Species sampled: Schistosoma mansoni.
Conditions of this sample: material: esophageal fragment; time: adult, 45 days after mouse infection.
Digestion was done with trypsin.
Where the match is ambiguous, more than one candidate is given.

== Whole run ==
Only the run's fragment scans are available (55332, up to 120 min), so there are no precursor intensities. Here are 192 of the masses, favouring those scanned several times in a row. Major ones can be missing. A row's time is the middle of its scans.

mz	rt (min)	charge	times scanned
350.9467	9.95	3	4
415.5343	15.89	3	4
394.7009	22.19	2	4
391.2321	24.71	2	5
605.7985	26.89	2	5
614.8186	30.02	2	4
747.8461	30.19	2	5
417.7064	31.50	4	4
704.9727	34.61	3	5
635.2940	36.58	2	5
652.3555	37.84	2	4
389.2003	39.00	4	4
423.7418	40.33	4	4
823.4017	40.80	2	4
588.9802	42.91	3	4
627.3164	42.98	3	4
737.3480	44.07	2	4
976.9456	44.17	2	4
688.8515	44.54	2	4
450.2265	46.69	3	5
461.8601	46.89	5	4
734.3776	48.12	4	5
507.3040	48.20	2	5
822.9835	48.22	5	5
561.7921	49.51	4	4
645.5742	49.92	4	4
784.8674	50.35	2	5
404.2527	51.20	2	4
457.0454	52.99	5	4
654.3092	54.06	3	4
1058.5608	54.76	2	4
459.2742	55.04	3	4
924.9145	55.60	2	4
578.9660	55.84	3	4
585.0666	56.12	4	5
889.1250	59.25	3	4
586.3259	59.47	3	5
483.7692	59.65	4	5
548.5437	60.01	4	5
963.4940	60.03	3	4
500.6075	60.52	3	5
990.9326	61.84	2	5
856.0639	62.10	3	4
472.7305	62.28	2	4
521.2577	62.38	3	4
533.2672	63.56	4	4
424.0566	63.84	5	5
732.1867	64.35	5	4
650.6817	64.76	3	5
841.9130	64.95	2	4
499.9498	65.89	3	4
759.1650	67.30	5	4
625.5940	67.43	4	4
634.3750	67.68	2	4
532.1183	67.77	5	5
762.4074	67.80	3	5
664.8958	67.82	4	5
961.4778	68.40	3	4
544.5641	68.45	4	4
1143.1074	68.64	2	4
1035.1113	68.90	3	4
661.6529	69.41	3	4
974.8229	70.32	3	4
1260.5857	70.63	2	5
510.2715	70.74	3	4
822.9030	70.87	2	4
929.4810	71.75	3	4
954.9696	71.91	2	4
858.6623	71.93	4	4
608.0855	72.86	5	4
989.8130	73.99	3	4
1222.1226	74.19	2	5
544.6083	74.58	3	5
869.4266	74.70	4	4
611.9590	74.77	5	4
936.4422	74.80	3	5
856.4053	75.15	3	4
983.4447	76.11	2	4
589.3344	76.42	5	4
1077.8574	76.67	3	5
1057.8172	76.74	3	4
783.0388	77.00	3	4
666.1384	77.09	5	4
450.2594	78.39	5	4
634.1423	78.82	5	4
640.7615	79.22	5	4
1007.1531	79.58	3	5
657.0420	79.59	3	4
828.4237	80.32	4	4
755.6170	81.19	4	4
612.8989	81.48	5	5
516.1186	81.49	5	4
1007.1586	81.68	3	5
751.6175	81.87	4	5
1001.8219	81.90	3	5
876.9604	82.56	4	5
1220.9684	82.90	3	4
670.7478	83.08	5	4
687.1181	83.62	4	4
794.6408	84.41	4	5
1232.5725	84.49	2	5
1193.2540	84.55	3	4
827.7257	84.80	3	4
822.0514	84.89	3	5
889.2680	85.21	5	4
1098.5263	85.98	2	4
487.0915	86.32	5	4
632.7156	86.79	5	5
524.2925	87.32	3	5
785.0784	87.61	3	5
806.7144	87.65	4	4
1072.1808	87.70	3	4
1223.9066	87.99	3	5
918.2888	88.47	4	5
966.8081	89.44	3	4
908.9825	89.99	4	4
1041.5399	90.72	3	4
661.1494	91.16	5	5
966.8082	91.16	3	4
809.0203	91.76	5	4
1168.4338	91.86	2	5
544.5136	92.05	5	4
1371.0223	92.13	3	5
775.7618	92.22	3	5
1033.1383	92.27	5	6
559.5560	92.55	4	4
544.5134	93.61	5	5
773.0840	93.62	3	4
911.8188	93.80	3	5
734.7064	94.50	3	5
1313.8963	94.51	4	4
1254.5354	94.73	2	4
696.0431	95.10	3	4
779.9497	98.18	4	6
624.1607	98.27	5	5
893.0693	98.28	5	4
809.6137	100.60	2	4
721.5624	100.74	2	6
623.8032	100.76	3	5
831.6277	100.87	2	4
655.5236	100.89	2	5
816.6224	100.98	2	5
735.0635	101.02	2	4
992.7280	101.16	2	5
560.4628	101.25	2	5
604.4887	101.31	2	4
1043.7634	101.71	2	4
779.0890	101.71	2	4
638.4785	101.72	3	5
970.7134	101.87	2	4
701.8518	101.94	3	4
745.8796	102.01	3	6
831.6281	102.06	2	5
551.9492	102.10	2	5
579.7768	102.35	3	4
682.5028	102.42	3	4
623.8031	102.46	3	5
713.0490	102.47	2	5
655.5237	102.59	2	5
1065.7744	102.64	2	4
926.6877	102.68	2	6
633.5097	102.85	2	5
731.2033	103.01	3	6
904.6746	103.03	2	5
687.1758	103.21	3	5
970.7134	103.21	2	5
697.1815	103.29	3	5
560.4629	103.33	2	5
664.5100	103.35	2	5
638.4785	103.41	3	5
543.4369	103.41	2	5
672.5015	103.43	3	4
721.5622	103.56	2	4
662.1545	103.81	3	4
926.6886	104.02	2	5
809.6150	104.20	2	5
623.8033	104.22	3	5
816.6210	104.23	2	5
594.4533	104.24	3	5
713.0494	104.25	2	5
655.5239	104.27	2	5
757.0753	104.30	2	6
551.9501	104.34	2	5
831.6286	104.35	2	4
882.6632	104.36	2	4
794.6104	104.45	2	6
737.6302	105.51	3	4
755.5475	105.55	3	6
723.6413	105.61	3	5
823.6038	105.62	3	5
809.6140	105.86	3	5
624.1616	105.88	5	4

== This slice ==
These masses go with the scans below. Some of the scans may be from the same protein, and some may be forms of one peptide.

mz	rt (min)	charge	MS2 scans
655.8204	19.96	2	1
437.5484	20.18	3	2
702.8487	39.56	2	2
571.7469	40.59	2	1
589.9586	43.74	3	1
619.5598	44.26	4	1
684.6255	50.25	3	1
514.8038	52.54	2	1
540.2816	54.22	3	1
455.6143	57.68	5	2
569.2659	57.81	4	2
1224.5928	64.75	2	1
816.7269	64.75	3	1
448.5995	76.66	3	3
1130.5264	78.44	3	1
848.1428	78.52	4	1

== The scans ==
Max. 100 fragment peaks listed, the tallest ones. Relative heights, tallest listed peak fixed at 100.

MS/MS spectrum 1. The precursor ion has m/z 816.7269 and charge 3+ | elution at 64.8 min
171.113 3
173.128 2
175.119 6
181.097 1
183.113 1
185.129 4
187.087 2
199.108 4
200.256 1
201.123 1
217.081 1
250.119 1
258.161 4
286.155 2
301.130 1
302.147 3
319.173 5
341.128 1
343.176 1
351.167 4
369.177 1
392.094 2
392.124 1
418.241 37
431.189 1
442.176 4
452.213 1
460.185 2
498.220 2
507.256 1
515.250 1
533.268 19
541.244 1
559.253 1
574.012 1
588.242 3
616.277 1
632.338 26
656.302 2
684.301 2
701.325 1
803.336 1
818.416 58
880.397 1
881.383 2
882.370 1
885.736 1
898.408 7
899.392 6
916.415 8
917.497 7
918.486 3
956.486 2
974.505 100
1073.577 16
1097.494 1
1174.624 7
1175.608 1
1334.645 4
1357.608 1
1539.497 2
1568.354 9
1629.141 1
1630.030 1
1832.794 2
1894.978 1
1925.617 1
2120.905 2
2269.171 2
Best match: IASENWNTPTC[+57.0215]TVGVWVDVGSR
Assignment confidence: 0.99
Other candidates: none close
Protein: Mitochondrial-processing peptidase subunit beta (A0A3Q0KC72)
Ions assigned: int TP-CO 171.113; int TV-CO 173.128; y1 175.119; int TP-H2O 181.097; int TV-H2O 183.113; b2 185.129; int TP 199.108; int TV 201.123; int SE 217.081; int VW-CO 258.161; int VW 286.155; int NW 301.130; y3-NH3 302.147; y3 319.173; int GVW 343.176; y4 418.241; int TPTC[+57.0215] 460.185; b5-NH3 498.220; b5 515.250; y5 533.268; int PTC[+57.0215]TV 559.253; int PTC[+57.0215]TVG 616.277; y6 632.338; b6-NH3 684.301; b6 701.325; y7 818.416; b8-H2O 898.408; b8-NH3 899.392; b8 916.415; y9 974.505; y10 1073.577; b10-NH3 1097.494; y11 1174.624; y12 1334.645

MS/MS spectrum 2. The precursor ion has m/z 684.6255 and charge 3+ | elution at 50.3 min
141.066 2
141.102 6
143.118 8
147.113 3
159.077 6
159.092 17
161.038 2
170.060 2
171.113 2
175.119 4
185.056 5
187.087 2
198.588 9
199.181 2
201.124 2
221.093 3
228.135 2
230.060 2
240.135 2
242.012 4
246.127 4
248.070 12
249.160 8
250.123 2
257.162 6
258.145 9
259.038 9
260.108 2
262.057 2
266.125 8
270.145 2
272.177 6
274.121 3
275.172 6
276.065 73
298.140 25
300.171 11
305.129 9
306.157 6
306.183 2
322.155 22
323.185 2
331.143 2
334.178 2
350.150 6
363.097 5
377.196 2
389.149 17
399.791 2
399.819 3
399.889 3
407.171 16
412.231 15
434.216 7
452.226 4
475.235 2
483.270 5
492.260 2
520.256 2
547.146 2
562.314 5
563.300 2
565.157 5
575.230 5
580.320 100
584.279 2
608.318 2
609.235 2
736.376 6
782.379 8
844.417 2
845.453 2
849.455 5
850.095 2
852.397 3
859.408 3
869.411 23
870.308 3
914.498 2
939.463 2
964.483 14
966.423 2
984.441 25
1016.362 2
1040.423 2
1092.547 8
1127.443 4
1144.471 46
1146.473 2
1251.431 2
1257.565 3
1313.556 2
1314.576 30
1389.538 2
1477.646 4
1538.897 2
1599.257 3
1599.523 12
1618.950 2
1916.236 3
Best match: DC[+57.0215]IWYGIC[+57.0215]DSSDPAHQK
Assignment confidence: 0.99
Other candidates: none close
Protein: Niemann-pick C1 (NPC1) (A0A3Q0KEP8)
Ions assigned: int GI-CO 143.118; y1 147.113; imm W 159.092; int GI 171.113; int YG 221.093; int C[+57.0215]I-CO 246.127; a2 248.070; y2-H2O 257.162; y2-NH3 258.145; int HQ 266.125; int IW-CO 272.177; int C[+57.0215]I 274.121; y2 275.172; b2 276.065; int IW 300.171; int PAH 306.157; int WY-CO 322.155; int GIC[+57.0215] 331.143; int YGI 334.178; int WY 350.150; int C[+57.0215]DS 363.097; b3 389.149; int WYG 407.171; y3 412.231; int PAHQ 434.216; y4 483.270; int IWYG 520.256; y5-NH3 563.300; b4 575.230; y5 580.320; y7 782.379; y8 869.411; y9-H2O 966.423; y9 984.441; y10-NH3 1127.443; y10 1144.471; y11 1257.565; y12 1314.576; y13 1477.646

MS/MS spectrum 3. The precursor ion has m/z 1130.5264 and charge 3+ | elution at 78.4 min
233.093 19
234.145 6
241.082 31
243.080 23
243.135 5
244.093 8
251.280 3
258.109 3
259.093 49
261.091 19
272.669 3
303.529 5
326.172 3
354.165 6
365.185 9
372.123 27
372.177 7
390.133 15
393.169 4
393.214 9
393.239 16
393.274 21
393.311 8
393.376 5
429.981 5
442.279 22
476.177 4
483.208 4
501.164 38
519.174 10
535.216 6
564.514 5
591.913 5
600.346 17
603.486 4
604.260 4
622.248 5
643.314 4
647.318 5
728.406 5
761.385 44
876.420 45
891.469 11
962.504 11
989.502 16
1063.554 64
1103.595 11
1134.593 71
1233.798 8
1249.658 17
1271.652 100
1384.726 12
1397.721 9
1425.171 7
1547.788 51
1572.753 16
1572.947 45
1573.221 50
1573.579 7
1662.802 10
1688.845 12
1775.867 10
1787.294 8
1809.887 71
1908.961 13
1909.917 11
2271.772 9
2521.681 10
Best match: EMEEIESNYQEVVFDYLHATAYQGTPLGR
Assignment confidence: 0.99
Other candidates: none close
Protein: Mitochondrial-processing peptidase subunit beta (A0A3Q0KC72)
Ions assigned: a2 233.093; int EE-H2O 241.082; b2-H2O 243.080; int EI 243.135; int QE 258.109; int EE 259.093; b2 261.091; int EEI-H2O 354.165; b3-H2O 372.123; int EEI 372.177; b3 390.133; y4 442.279; b4-H2O 501.164; b4 519.174; int NYQE 535.216; y6 600.346; y7 728.406; y8 891.469; y9 962.504; y10 1063.554; y11 1134.593; y12 1271.652; y13 1384.726; y14 1547.788; y16 1809.887; y17 1908.961

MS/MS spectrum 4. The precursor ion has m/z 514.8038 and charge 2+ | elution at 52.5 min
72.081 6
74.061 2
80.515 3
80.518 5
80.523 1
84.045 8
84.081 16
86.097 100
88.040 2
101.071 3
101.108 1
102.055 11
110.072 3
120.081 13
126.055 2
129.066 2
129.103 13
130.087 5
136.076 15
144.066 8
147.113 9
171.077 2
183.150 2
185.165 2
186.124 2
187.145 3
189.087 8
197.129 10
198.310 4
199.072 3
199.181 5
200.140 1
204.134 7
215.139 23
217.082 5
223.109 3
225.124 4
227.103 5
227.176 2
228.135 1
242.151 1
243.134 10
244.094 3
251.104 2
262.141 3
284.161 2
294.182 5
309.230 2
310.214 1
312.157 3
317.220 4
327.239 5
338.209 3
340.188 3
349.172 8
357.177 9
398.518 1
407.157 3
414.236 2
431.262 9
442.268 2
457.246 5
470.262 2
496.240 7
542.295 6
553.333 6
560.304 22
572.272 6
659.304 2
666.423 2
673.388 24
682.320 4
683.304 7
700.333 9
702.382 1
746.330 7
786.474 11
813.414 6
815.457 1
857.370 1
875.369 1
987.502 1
Best match: ELLLENLGK
Assignment confidence: 0.99
Other candidates: none close
Protein: Niemann-pick C1 (NPC1) (A0A3Q0KEP8)
Ions assigned: imm E-H2O 84.045; imm K-NH3 84.081; imm L/I 86.097; imm K 101.108; a1 102.055; y1-H2O 129.103; y1-NH3 130.087; y1 147.113; y2-H2O 186.124; int LL-CO 199.181; int NL-CO 200.140; y2 204.134; a2 215.139; b2-H2O 225.124; int LL 227.176; int NL 228.135; b2 243.134; int EN 244.094; y3 317.220; b3-H2O 338.209; int LEN 357.177; y4-NH3 414.236; y4 431.262; int LLEN 470.262; y5-H2O 542.295; y5 560.304; y6 673.388; y7 786.474
Apparently also in the isolation window: DTIQDYFK (2+, m/z 515.25): b2 217.082; y2 294.182; y3 457.246; y4 572.272; y5 700.333; y6 813.414

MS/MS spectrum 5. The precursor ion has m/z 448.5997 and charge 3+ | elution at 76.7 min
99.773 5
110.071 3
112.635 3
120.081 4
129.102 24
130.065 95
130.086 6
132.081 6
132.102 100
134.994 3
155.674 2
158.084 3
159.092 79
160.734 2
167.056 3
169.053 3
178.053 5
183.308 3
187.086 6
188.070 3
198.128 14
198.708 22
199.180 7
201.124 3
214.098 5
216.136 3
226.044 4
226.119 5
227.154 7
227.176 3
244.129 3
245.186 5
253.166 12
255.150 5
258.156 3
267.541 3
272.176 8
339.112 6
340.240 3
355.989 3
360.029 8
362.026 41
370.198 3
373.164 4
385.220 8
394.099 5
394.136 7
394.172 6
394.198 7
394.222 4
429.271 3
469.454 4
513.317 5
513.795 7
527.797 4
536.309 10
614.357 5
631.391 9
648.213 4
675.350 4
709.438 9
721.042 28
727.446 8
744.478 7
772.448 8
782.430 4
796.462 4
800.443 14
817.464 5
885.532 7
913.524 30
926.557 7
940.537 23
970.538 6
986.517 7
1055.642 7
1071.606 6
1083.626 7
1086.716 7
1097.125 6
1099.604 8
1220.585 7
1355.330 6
Best match: IRDKTWWLLL
Assignment confidence: 0.99
Other candidates: none close
Protein: Mitochondrial-processing peptidase subunit beta (A0A3Q0KC72)
Ions assigned: y1 132.102; imm W 159.092; y2-H2O 227.176; y2 245.186; b2-NH3 253.166; b3 385.220; b4 513.317; b5 614.357; a6 772.448; b6-H2O 782.430; b6 800.443; b7 986.517; a8 1071.606; b8 1099.604

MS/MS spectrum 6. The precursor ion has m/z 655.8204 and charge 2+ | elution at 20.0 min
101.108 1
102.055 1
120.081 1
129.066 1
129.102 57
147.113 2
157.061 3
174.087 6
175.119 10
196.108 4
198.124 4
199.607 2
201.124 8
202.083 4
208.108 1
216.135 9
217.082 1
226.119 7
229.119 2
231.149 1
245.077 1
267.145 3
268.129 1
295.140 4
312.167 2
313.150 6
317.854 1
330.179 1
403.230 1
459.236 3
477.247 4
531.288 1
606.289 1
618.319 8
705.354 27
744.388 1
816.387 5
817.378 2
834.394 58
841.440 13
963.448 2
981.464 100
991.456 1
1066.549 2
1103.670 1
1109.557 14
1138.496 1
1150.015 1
Best match: NSKFESSQVER
Assignment confidence: 0.99
Other candidates: none close
Protein: Mitochondrial-processing peptidase subunit beta (A0A3Q0KC72)
Ions assigned: imm K 101.108; imm E 102.055; imm F 120.081; a2 174.087; y1 175.119; int SK-H2O 198.124; int VE-CO 201.124; b2 202.083; int SK 216.135; int ES 217.082; int VE 229.119; b3-H2O 312.167; b3-NH3 313.150; b3 330.179; y3 403.230; b4-H2O 459.236; b4 477.247; y4 531.288; b5 606.289; y5 618.319; y6 705.354; y7-H2O 816.387; y7 834.394; y8-H2O 963.448; y8 981.464; y9 1109.557

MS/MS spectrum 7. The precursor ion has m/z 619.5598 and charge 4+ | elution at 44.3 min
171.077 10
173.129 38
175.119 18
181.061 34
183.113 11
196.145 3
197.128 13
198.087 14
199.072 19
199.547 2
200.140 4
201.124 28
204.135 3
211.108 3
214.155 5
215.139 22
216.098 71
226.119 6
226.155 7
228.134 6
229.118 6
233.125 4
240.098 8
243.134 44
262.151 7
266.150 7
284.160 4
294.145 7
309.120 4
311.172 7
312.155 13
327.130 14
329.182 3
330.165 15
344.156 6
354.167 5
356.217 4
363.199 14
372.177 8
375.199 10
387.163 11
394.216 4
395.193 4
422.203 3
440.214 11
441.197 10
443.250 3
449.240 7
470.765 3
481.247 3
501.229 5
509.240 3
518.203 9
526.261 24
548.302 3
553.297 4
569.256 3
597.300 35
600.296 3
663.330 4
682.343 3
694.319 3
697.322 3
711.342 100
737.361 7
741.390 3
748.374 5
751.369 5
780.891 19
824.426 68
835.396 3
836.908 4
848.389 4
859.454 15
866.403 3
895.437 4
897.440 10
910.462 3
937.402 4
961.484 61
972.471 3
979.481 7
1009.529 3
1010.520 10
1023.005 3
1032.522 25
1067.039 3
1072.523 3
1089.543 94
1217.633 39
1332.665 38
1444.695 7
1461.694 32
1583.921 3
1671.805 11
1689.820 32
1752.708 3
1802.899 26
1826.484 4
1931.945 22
Best match: SQQSLELEVEDKGAHLNAYTSR
Assignment confidence: 0.99
Other candidates: none close
Protein: Mitochondrial-processing peptidase subunit beta (A0A3Q0KC72)
Ions assigned: int SL-CO 173.129; y1 175.119; int SL-H2O 183.113; b2-H2O 198.087; b2-NH3 199.072; int LN-CO 200.140; int SL 201.124; int EV-H2O 211.108; int LE-CO 215.139; b2 216.098; int LN 228.134; int EV 229.118; int LE 243.134; y2 262.151; int QSL-H2O 311.172; int SLE-H2O 312.155; b3-NH3 327.130; int QSL 329.182; int SLE 330.165; b3 344.156; int ELE-H2O 354.167; int LEL 356.217; y3 363.199; int ELE 372.177; int KGAH 394.216; int SLEL 443.250; y8(2+) 481.247; y4-NH3 509.240; y4 526.261; y5 597.300; y18(3+) 682.343; y6-NH3 694.319; y6 711.342; y14(2+) 780.891; y7 824.426; y15-NH3(2+) 836.908; y8 961.484; y9 1032.522; y10-NH3 1072.523; y10 1089.543; y11 1217.633; y12 1332.665; y15-H2O 1671.805; y15 1689.820; y16 1802.899; y17 1931.945

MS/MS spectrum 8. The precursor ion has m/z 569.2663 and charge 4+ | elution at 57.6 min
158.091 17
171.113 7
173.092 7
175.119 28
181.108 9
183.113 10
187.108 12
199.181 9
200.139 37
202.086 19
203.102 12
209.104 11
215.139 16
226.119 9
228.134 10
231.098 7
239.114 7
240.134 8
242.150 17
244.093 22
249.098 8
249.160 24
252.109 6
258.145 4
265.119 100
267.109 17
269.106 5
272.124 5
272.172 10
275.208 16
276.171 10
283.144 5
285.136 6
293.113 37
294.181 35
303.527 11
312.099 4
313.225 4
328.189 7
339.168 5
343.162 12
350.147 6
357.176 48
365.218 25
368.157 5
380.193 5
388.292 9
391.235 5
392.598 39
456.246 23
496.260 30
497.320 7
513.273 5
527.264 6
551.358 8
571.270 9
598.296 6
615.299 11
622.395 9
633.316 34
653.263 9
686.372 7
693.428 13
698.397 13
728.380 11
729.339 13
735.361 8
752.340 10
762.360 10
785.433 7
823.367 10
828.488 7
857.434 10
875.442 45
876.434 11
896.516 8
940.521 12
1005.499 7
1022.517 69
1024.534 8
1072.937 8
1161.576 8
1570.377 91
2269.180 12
Best match: YETEHNNGVAHFLEHMAFK
Assignment confidence: 0.99
Other candidates: none close
Protein: Mitochondrial-processing peptidase subunit beta (A0A3Q0KC72)
Ions assigned: y3(2+) 183.113; int GVA 228.134; a2 265.119; y2-H2O 276.171; b2 293.113; y2 294.181; int TEH-H2O 350.147; y3 365.218; int TEH 368.157; int LEH 380.193; y4 496.260; int HFLE 527.264; y5 633.316; y6 762.360; y7-H2O 857.434; y7 875.442; y15(2+) 876.434; y8 1022.517

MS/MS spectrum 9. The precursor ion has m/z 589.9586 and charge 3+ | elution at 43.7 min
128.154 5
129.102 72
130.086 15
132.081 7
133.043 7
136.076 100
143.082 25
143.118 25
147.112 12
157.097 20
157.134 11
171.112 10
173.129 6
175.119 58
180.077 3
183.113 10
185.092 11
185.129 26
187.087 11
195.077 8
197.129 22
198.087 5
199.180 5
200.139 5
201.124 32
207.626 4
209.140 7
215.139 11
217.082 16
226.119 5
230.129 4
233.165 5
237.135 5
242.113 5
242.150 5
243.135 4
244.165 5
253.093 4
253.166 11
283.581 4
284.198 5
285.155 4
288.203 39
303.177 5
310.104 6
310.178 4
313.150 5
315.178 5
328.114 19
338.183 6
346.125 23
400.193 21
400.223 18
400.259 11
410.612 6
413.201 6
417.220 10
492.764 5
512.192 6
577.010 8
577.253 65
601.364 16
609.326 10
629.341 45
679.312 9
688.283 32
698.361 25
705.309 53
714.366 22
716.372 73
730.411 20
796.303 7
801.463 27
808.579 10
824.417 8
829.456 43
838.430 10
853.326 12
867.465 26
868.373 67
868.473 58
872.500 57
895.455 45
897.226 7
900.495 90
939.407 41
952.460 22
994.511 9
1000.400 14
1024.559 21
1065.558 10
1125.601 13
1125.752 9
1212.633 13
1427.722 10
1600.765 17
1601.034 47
Best match: IRPFDSLAYQC[+57.0215]NQR
Assignment confidence: 0.99
Other candidates: none close
Protein: Niemann-pick C1 (NPC1) (A0A3Q0KEP8)
Ions assigned: imm C(cam) 133.043; imm Y 136.076; y1 175.119; b2-NH3 253.166; y2 303.177; b5(2+) 315.178; y3-NH3 400.193; y3 417.220; y4 577.253; b5 629.341; y5-NH3 688.283; b6-H2O 698.361; y5 705.309; b6 716.372; a7 801.463; b7 829.456; y6 868.373; a8 872.500; b8 900.495; y7 939.407

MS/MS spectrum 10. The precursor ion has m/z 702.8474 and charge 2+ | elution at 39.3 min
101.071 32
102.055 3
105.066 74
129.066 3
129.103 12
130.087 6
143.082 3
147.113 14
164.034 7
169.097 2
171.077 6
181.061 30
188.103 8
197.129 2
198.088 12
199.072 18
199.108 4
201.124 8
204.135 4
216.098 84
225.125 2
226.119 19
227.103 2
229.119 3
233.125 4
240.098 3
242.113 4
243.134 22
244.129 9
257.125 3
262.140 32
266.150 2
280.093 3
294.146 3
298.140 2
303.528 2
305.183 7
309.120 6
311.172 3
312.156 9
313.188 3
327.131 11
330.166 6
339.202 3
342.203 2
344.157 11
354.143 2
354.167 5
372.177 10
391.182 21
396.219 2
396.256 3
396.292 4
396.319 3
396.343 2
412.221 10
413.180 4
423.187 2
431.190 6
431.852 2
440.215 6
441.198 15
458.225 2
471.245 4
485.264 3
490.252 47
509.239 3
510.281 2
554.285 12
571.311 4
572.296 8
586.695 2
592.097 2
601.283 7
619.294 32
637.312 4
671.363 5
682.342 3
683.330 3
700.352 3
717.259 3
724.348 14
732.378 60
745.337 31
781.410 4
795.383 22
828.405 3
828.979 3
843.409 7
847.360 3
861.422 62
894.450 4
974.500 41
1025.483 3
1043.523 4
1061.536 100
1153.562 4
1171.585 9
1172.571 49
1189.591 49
Relative to scan 7, this peptide measures about 1070.53 Da lighter. Shared peaks include that scan's b2 and b3. Moved by the same mass: that scan's y12 to 262.140 (y2 here), y15 to 619.294 (y5 here), y16 to 732.378 (y6 here), y17 to 861.422 (y7 here).
Best match: SQQSLELEVEDK
Assignment confidence: 0.99
Other candidates: none close
Protein: Mitochondrial-processing peptidase subunit beta (A0A3Q0KC72)
Ions assigned: imm Q 101.071; imm E 102.055; y1-H2O 129.103; y1-NH3 130.087; y1 147.113; a2 188.103; b2-H2O 198.088; b2-NH3 199.072; int SL 201.124; b2 216.098; int LE-H2O 225.125; int EV 229.119; int LE 243.134; y2-H2O 244.129; int QQ 257.125; y2 262.140; int SLE-H2O 312.156; b3-NH3 327.131; int SLE 330.166; int LEV 342.203; b3 344.157; int ELE-H2O 354.167; int ELE 372.177; y3 391.182; b4-H2O 413.180; b4 431.190; int QSLE 458.225; int ELEV 471.245; int LELE 485.264; y4 490.252; y5-H2O 601.283; y5 619.294; y6 732.378; y7-H2O 843.409; y7 861.422; y8 974.500; y9-H2O 1043.523; y9 1061.536; y10-H2O 1171.585; y10-NH3 1172.571; y10 1189.591

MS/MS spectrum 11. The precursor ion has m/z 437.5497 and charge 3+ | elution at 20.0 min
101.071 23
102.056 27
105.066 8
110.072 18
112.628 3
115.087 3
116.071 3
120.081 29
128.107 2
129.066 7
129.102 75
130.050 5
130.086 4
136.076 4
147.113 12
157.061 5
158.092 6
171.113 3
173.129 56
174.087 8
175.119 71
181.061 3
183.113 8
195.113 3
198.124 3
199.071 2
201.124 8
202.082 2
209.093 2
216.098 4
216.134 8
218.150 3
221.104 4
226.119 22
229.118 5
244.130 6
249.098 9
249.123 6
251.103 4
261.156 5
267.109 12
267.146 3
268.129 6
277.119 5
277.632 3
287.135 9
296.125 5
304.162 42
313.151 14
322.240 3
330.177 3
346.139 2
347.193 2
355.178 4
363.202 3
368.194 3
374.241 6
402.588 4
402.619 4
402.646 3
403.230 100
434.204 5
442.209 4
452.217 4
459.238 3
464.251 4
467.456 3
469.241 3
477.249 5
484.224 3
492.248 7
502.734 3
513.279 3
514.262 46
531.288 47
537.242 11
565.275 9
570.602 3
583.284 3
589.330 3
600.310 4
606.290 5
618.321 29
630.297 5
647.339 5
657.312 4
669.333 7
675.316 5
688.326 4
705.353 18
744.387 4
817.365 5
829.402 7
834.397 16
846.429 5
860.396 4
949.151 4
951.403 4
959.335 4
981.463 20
Same neutral mass as scan 6, in a different charge state and at about the same time. Shared peaks include scan 6's b5, y1, y3, y4, y5, y6, y7 and y8.
Best match: NSKFESSQVER
Assignment confidence: 0.99
Other candidates: none close
Protein: Mitochondrial-processing peptidase subunit beta (A0A3Q0KC72)
Ions assigned: imm Q 101.071; imm E 102.056; imm F 120.081; y1-NH3 158.092; a2 174.087; y1 175.119; int SK-H2O 198.124; int VE-CO 201.124; b2 202.082; int SQ 216.098; int SK 216.134; int VE 229.118; int FE-CO 249.123; int FE 277.119; y2-NH3 287.135; y2 304.162; b3-NH3 313.151; b3 330.177; int SKF 363.202; y3 403.230; b4-H2O 459.238; b4 477.249; int SKFE 492.248; y4-H2O 513.279; y4-NH3 514.262; y4 531.288; y5-H2O 600.310; b5 606.290; y5 618.321; b6-H2O 675.316; y6-NH3 688.326; y6 705.353; y7-NH3 817.365; y7 834.397; y8 981.463
Apparently also in the isolation window: DKPQPPSNVEAK (3+, m/z 437.23): y1 147.113; y2 218.150; b2 244.130; y3 347.193; b4 469.241; y6 647.339; y7 744.387

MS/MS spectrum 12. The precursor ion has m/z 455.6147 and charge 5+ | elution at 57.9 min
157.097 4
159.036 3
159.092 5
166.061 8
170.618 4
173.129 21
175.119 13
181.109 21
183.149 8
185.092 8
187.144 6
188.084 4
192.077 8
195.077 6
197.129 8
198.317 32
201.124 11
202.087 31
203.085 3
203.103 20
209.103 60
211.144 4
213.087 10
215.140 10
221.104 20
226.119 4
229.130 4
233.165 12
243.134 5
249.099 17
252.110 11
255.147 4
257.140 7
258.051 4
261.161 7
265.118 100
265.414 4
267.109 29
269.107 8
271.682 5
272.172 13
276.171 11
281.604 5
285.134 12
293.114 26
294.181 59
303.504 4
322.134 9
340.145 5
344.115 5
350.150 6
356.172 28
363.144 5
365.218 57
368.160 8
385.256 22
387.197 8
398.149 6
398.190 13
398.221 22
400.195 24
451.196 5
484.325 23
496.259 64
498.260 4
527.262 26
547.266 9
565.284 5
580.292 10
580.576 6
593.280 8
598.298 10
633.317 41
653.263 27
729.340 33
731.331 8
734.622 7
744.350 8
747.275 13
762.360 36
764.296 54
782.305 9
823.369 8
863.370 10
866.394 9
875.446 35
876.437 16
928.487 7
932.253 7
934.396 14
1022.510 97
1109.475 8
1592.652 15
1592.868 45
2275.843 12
Same neutral mass as scan 8, in a different charge state and at about the same time. Shared peaks include scan 8's b2, y2, y3, y4, y5, y6, y7 and y8.
Best match: YETEHNNGVAHFLEHMAFK
Assignment confidence: 0.99
Other candidates: none close
Protein: Mitochondrial-processing peptidase subunit beta (A0A3Q0KC72)
Ions assigned: a2 265.118; y2-H2O 276.171; b2 293.114; y2 294.181; int HMA 340.145; int AHF 356.172; y3 365.218; int TEH 368.160; y9(3+) 387.197; int EHM 398.149; int HFL 398.221; y4 496.259; int HFLE 527.262; y9(2+) 580.292; y5 633.317; y6-H2O 744.350; y6 762.360; y7 875.446; y8 1022.510

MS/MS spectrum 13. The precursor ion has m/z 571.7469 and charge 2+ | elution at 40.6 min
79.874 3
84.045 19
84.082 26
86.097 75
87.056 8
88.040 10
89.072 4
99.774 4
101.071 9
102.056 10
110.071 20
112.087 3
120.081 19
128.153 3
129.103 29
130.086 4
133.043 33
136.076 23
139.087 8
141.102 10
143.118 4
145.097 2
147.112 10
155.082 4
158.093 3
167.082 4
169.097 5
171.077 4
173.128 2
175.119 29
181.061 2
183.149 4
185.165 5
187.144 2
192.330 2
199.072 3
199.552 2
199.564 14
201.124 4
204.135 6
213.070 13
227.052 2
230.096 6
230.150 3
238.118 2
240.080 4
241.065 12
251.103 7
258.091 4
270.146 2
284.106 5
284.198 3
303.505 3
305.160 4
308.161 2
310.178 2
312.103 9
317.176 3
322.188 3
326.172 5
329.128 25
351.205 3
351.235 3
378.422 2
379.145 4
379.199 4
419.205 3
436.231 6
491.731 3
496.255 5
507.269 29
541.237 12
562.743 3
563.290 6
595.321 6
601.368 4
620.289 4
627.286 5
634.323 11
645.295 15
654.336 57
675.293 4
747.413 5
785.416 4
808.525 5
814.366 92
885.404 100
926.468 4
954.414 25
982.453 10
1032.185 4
Best match: C[+57.0215]PAC[+57.0215]FANFR
Assignment confidence: 0.99
Other candidates: none close
Protein: Niemann-pick C1 (NPC1) (A0A3Q0KEP8)
Ions assigned: imm N 87.056; imm R-NH3 112.087; imm F 120.081; a1 133.043; int PA-CO 141.102; y1-NH3 158.093; int PA 169.097; y1 175.119; a2 230.096; b2-H2O 240.080; b2 258.091; y2-NH3 305.160; y2 322.188; b3 329.128; int AC[+57.0215]F 379.145; y3-NH3 419.205; y3 436.231; y8(2+) 491.731; y4 507.269; precursor-H2O(2+) 562.743; y5 654.336; y6 814.366; y7 885.404; y8 982.453

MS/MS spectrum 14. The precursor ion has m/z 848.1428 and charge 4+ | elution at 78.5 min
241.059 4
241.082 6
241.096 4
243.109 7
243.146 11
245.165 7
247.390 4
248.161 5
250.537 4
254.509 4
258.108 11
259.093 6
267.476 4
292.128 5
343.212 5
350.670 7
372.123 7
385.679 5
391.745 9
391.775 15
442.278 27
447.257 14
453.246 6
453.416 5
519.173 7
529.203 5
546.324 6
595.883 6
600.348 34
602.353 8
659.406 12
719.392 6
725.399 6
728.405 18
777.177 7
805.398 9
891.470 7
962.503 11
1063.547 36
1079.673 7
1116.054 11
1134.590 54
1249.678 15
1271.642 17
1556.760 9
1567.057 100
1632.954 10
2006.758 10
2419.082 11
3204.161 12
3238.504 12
The same neutral mass as scan 3, at another charge and at about the same time. Recurring here: that scan's y4, y6, y7, y8, y9, y10, y11 and y12.
Best match: EMEEIESNYQEVVFDYLHATAYQGTPLGR
Assignment confidence: 0.90
Other candidates: none close
Protein: Mitochondrial-processing peptidase subunit beta (A0A3Q0KC72)
Ions assigned: b3-H2O 372.123; y4 442.278; b4 519.173; y6 600.348; y7 728.405; y8 891.470; y9 962.503; y10 1063.547; y11 1134.590; y12 1271.642

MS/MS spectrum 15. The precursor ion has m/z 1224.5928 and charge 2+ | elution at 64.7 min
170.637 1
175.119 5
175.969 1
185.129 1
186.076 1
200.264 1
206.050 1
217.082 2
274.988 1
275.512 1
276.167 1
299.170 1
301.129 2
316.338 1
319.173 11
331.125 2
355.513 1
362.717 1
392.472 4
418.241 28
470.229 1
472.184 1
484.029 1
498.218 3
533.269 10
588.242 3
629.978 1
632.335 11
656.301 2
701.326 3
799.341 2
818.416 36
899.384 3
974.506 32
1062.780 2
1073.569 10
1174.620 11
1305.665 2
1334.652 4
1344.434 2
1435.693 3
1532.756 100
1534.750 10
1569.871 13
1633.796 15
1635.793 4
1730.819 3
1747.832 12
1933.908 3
Same neutral mass as scan 1, in a different charge state and at about the same time. The peaks in common include scan 1's y4, y5, y6, y7, y9, y10, y11 and y12.
Best match: IASENWNTPTC[+57.0215]TVGVWVDVGSR
Assignment confidence: 0.90
Other candidates: none close
Protein: Mitochondrial-processing peptidase subunit beta (A0A3Q0KC72)
Ions assigned: y1 175.119; b2 185.129; int SE 217.082; int NW 301.129; y3 319.173; int SEN 331.125; y4 418.241; b5-NH3 498.218; y5 533.269; y6 632.335; b6 701.326; y7 818.416; b8-NH3 899.384; y9 974.506; y10 1073.569; y11 1174.620; y12 1334.652; y13 1435.693; y14 1532.756; y15 1633.796; y16-NH3 1730.819; y16 1747.832; y17 1933.908

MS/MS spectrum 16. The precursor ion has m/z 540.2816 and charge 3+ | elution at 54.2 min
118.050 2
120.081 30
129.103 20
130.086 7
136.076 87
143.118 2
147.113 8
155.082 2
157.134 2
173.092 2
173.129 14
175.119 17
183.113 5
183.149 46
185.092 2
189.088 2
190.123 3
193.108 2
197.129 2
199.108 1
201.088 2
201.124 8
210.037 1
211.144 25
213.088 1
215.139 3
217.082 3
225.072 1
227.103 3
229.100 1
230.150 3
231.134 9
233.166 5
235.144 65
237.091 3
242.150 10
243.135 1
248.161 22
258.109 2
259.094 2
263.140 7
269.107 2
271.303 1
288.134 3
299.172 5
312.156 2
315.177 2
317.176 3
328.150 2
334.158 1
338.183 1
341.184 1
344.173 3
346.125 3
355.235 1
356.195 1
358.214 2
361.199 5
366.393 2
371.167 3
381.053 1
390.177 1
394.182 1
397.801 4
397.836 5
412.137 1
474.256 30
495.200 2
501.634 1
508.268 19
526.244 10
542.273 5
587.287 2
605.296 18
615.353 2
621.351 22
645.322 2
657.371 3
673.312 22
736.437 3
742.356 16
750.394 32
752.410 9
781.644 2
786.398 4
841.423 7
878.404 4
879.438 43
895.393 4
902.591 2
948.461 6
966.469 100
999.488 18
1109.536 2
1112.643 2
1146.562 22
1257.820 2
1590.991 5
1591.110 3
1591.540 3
Best match: YVPLFGTVHMPETK
Assignment confidence: 0.99
Other candidates: none close
Protein: Mitochondrial-processing peptidase subunit beta (A0A3Q0KC72)
Ions assigned: imm F 120.081; y1-H2O 129.103; y1-NH3 130.086; imm Y 136.076; y1 147.113; y2-H2O 230.150; y2-NH3 231.134; a2 235.144; y2 248.161; b2 263.140; int PET 328.150; int TVH 338.183; int PLF 358.214; y4 474.256; int HMPE 495.200; y5-H2O 587.287; y5 605.296; int PLFGTV 615.353; y6 742.356; y7 841.423; y9 999.488; y10 1146.562

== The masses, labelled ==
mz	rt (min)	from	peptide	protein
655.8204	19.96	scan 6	NSKFESSQVER	Mitochondrial-processing peptidase subunit beta (A0A3Q0KC72)
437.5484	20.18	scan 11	NSKFESSQVER	Mitochondrial-processing peptidase subunit beta (A0A3Q0KC72)
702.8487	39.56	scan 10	SQQSLELEVEDK	Mitochondrial-processing peptidase subunit beta (A0A3Q0KC72)
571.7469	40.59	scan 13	C[+57.0215]PAC[+57.0215]FANFR	Niemann-pick C1 (NPC1) (A0A3Q0KEP8)
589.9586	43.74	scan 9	IRPFDSLAYQC[+57.0215]NQR	Niemann-pick C1 (NPC1) (A0A3Q0KEP8)
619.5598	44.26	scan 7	SQQSLELEVEDKGAHLNAYTSR	Mitochondrial-processing peptidase subunit beta (A0A3Q0KC72)
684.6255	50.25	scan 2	DC[+57.0215]IWYGIC[+57.0215]DSSDPAHQK	Niemann-pick C1 (NPC1) (A0A3Q0KEP8)
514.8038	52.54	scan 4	ELLLENLGK	Niemann-pick C1 (NPC1) (A0A3Q0KEP8)
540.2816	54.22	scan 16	YVPLFGTVHMPETK	Mitochondrial-processing peptidase subunit beta (A0A3Q0KC72)
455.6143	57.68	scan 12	YETEHNNGVAHFLEHMAFK	Mitochondrial-processing peptidase subunit beta (A0A3Q0KC72)
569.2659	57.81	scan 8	YETEHNNGVAHFLEHMAFK	Mitochondrial-processing peptidase subunit beta (A0A3Q0KC72)
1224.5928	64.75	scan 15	IASENWNTPTC[+57.0215]TVGVWVDVGSR	Mitochondrial-processing peptidase subunit beta (A0A3Q0KC72)
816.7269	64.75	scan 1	IASENWNTPTC[+57.0215]TVGVWVDVGSR	Mitochondrial-processing peptidase subunit beta (A0A3Q0KC72)
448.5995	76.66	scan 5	IRDKTWWLLL	Mitochondrial-processing peptidase subunit beta (A0A3Q0KC72)
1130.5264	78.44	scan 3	EMEEIESNYQEVVFDYLHATAYQGTPLGR	Mitochondrial-processing peptidase subunit beta (A0A3Q0KC72)
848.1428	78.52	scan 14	EMEEIESNYQEVVFDYLHATAYQGTPLGR	Mitochondrial-processing peptidase subunit beta (A0A3Q0KC72)

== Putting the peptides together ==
- Scans 1, 3, 5, 6, 7, 8, 10, 11, 12, 14, 15 and 16: 8 peptides of Mitochondrial-processing peptidase subunit beta (A0A3Q0KC72). These scans cover residues 28-41, 52-92, 98-119, 146-156, 164-192 and 465-474 of its 474 residues.
- Scans 2, 4, 9 and 13: 4 peptides of Niemann-pick C1 (NPC1) (A0A3Q0KEP8). These scans cover residues 23-39, 96-104, 171-179 and 206-219 of its 1439 residues.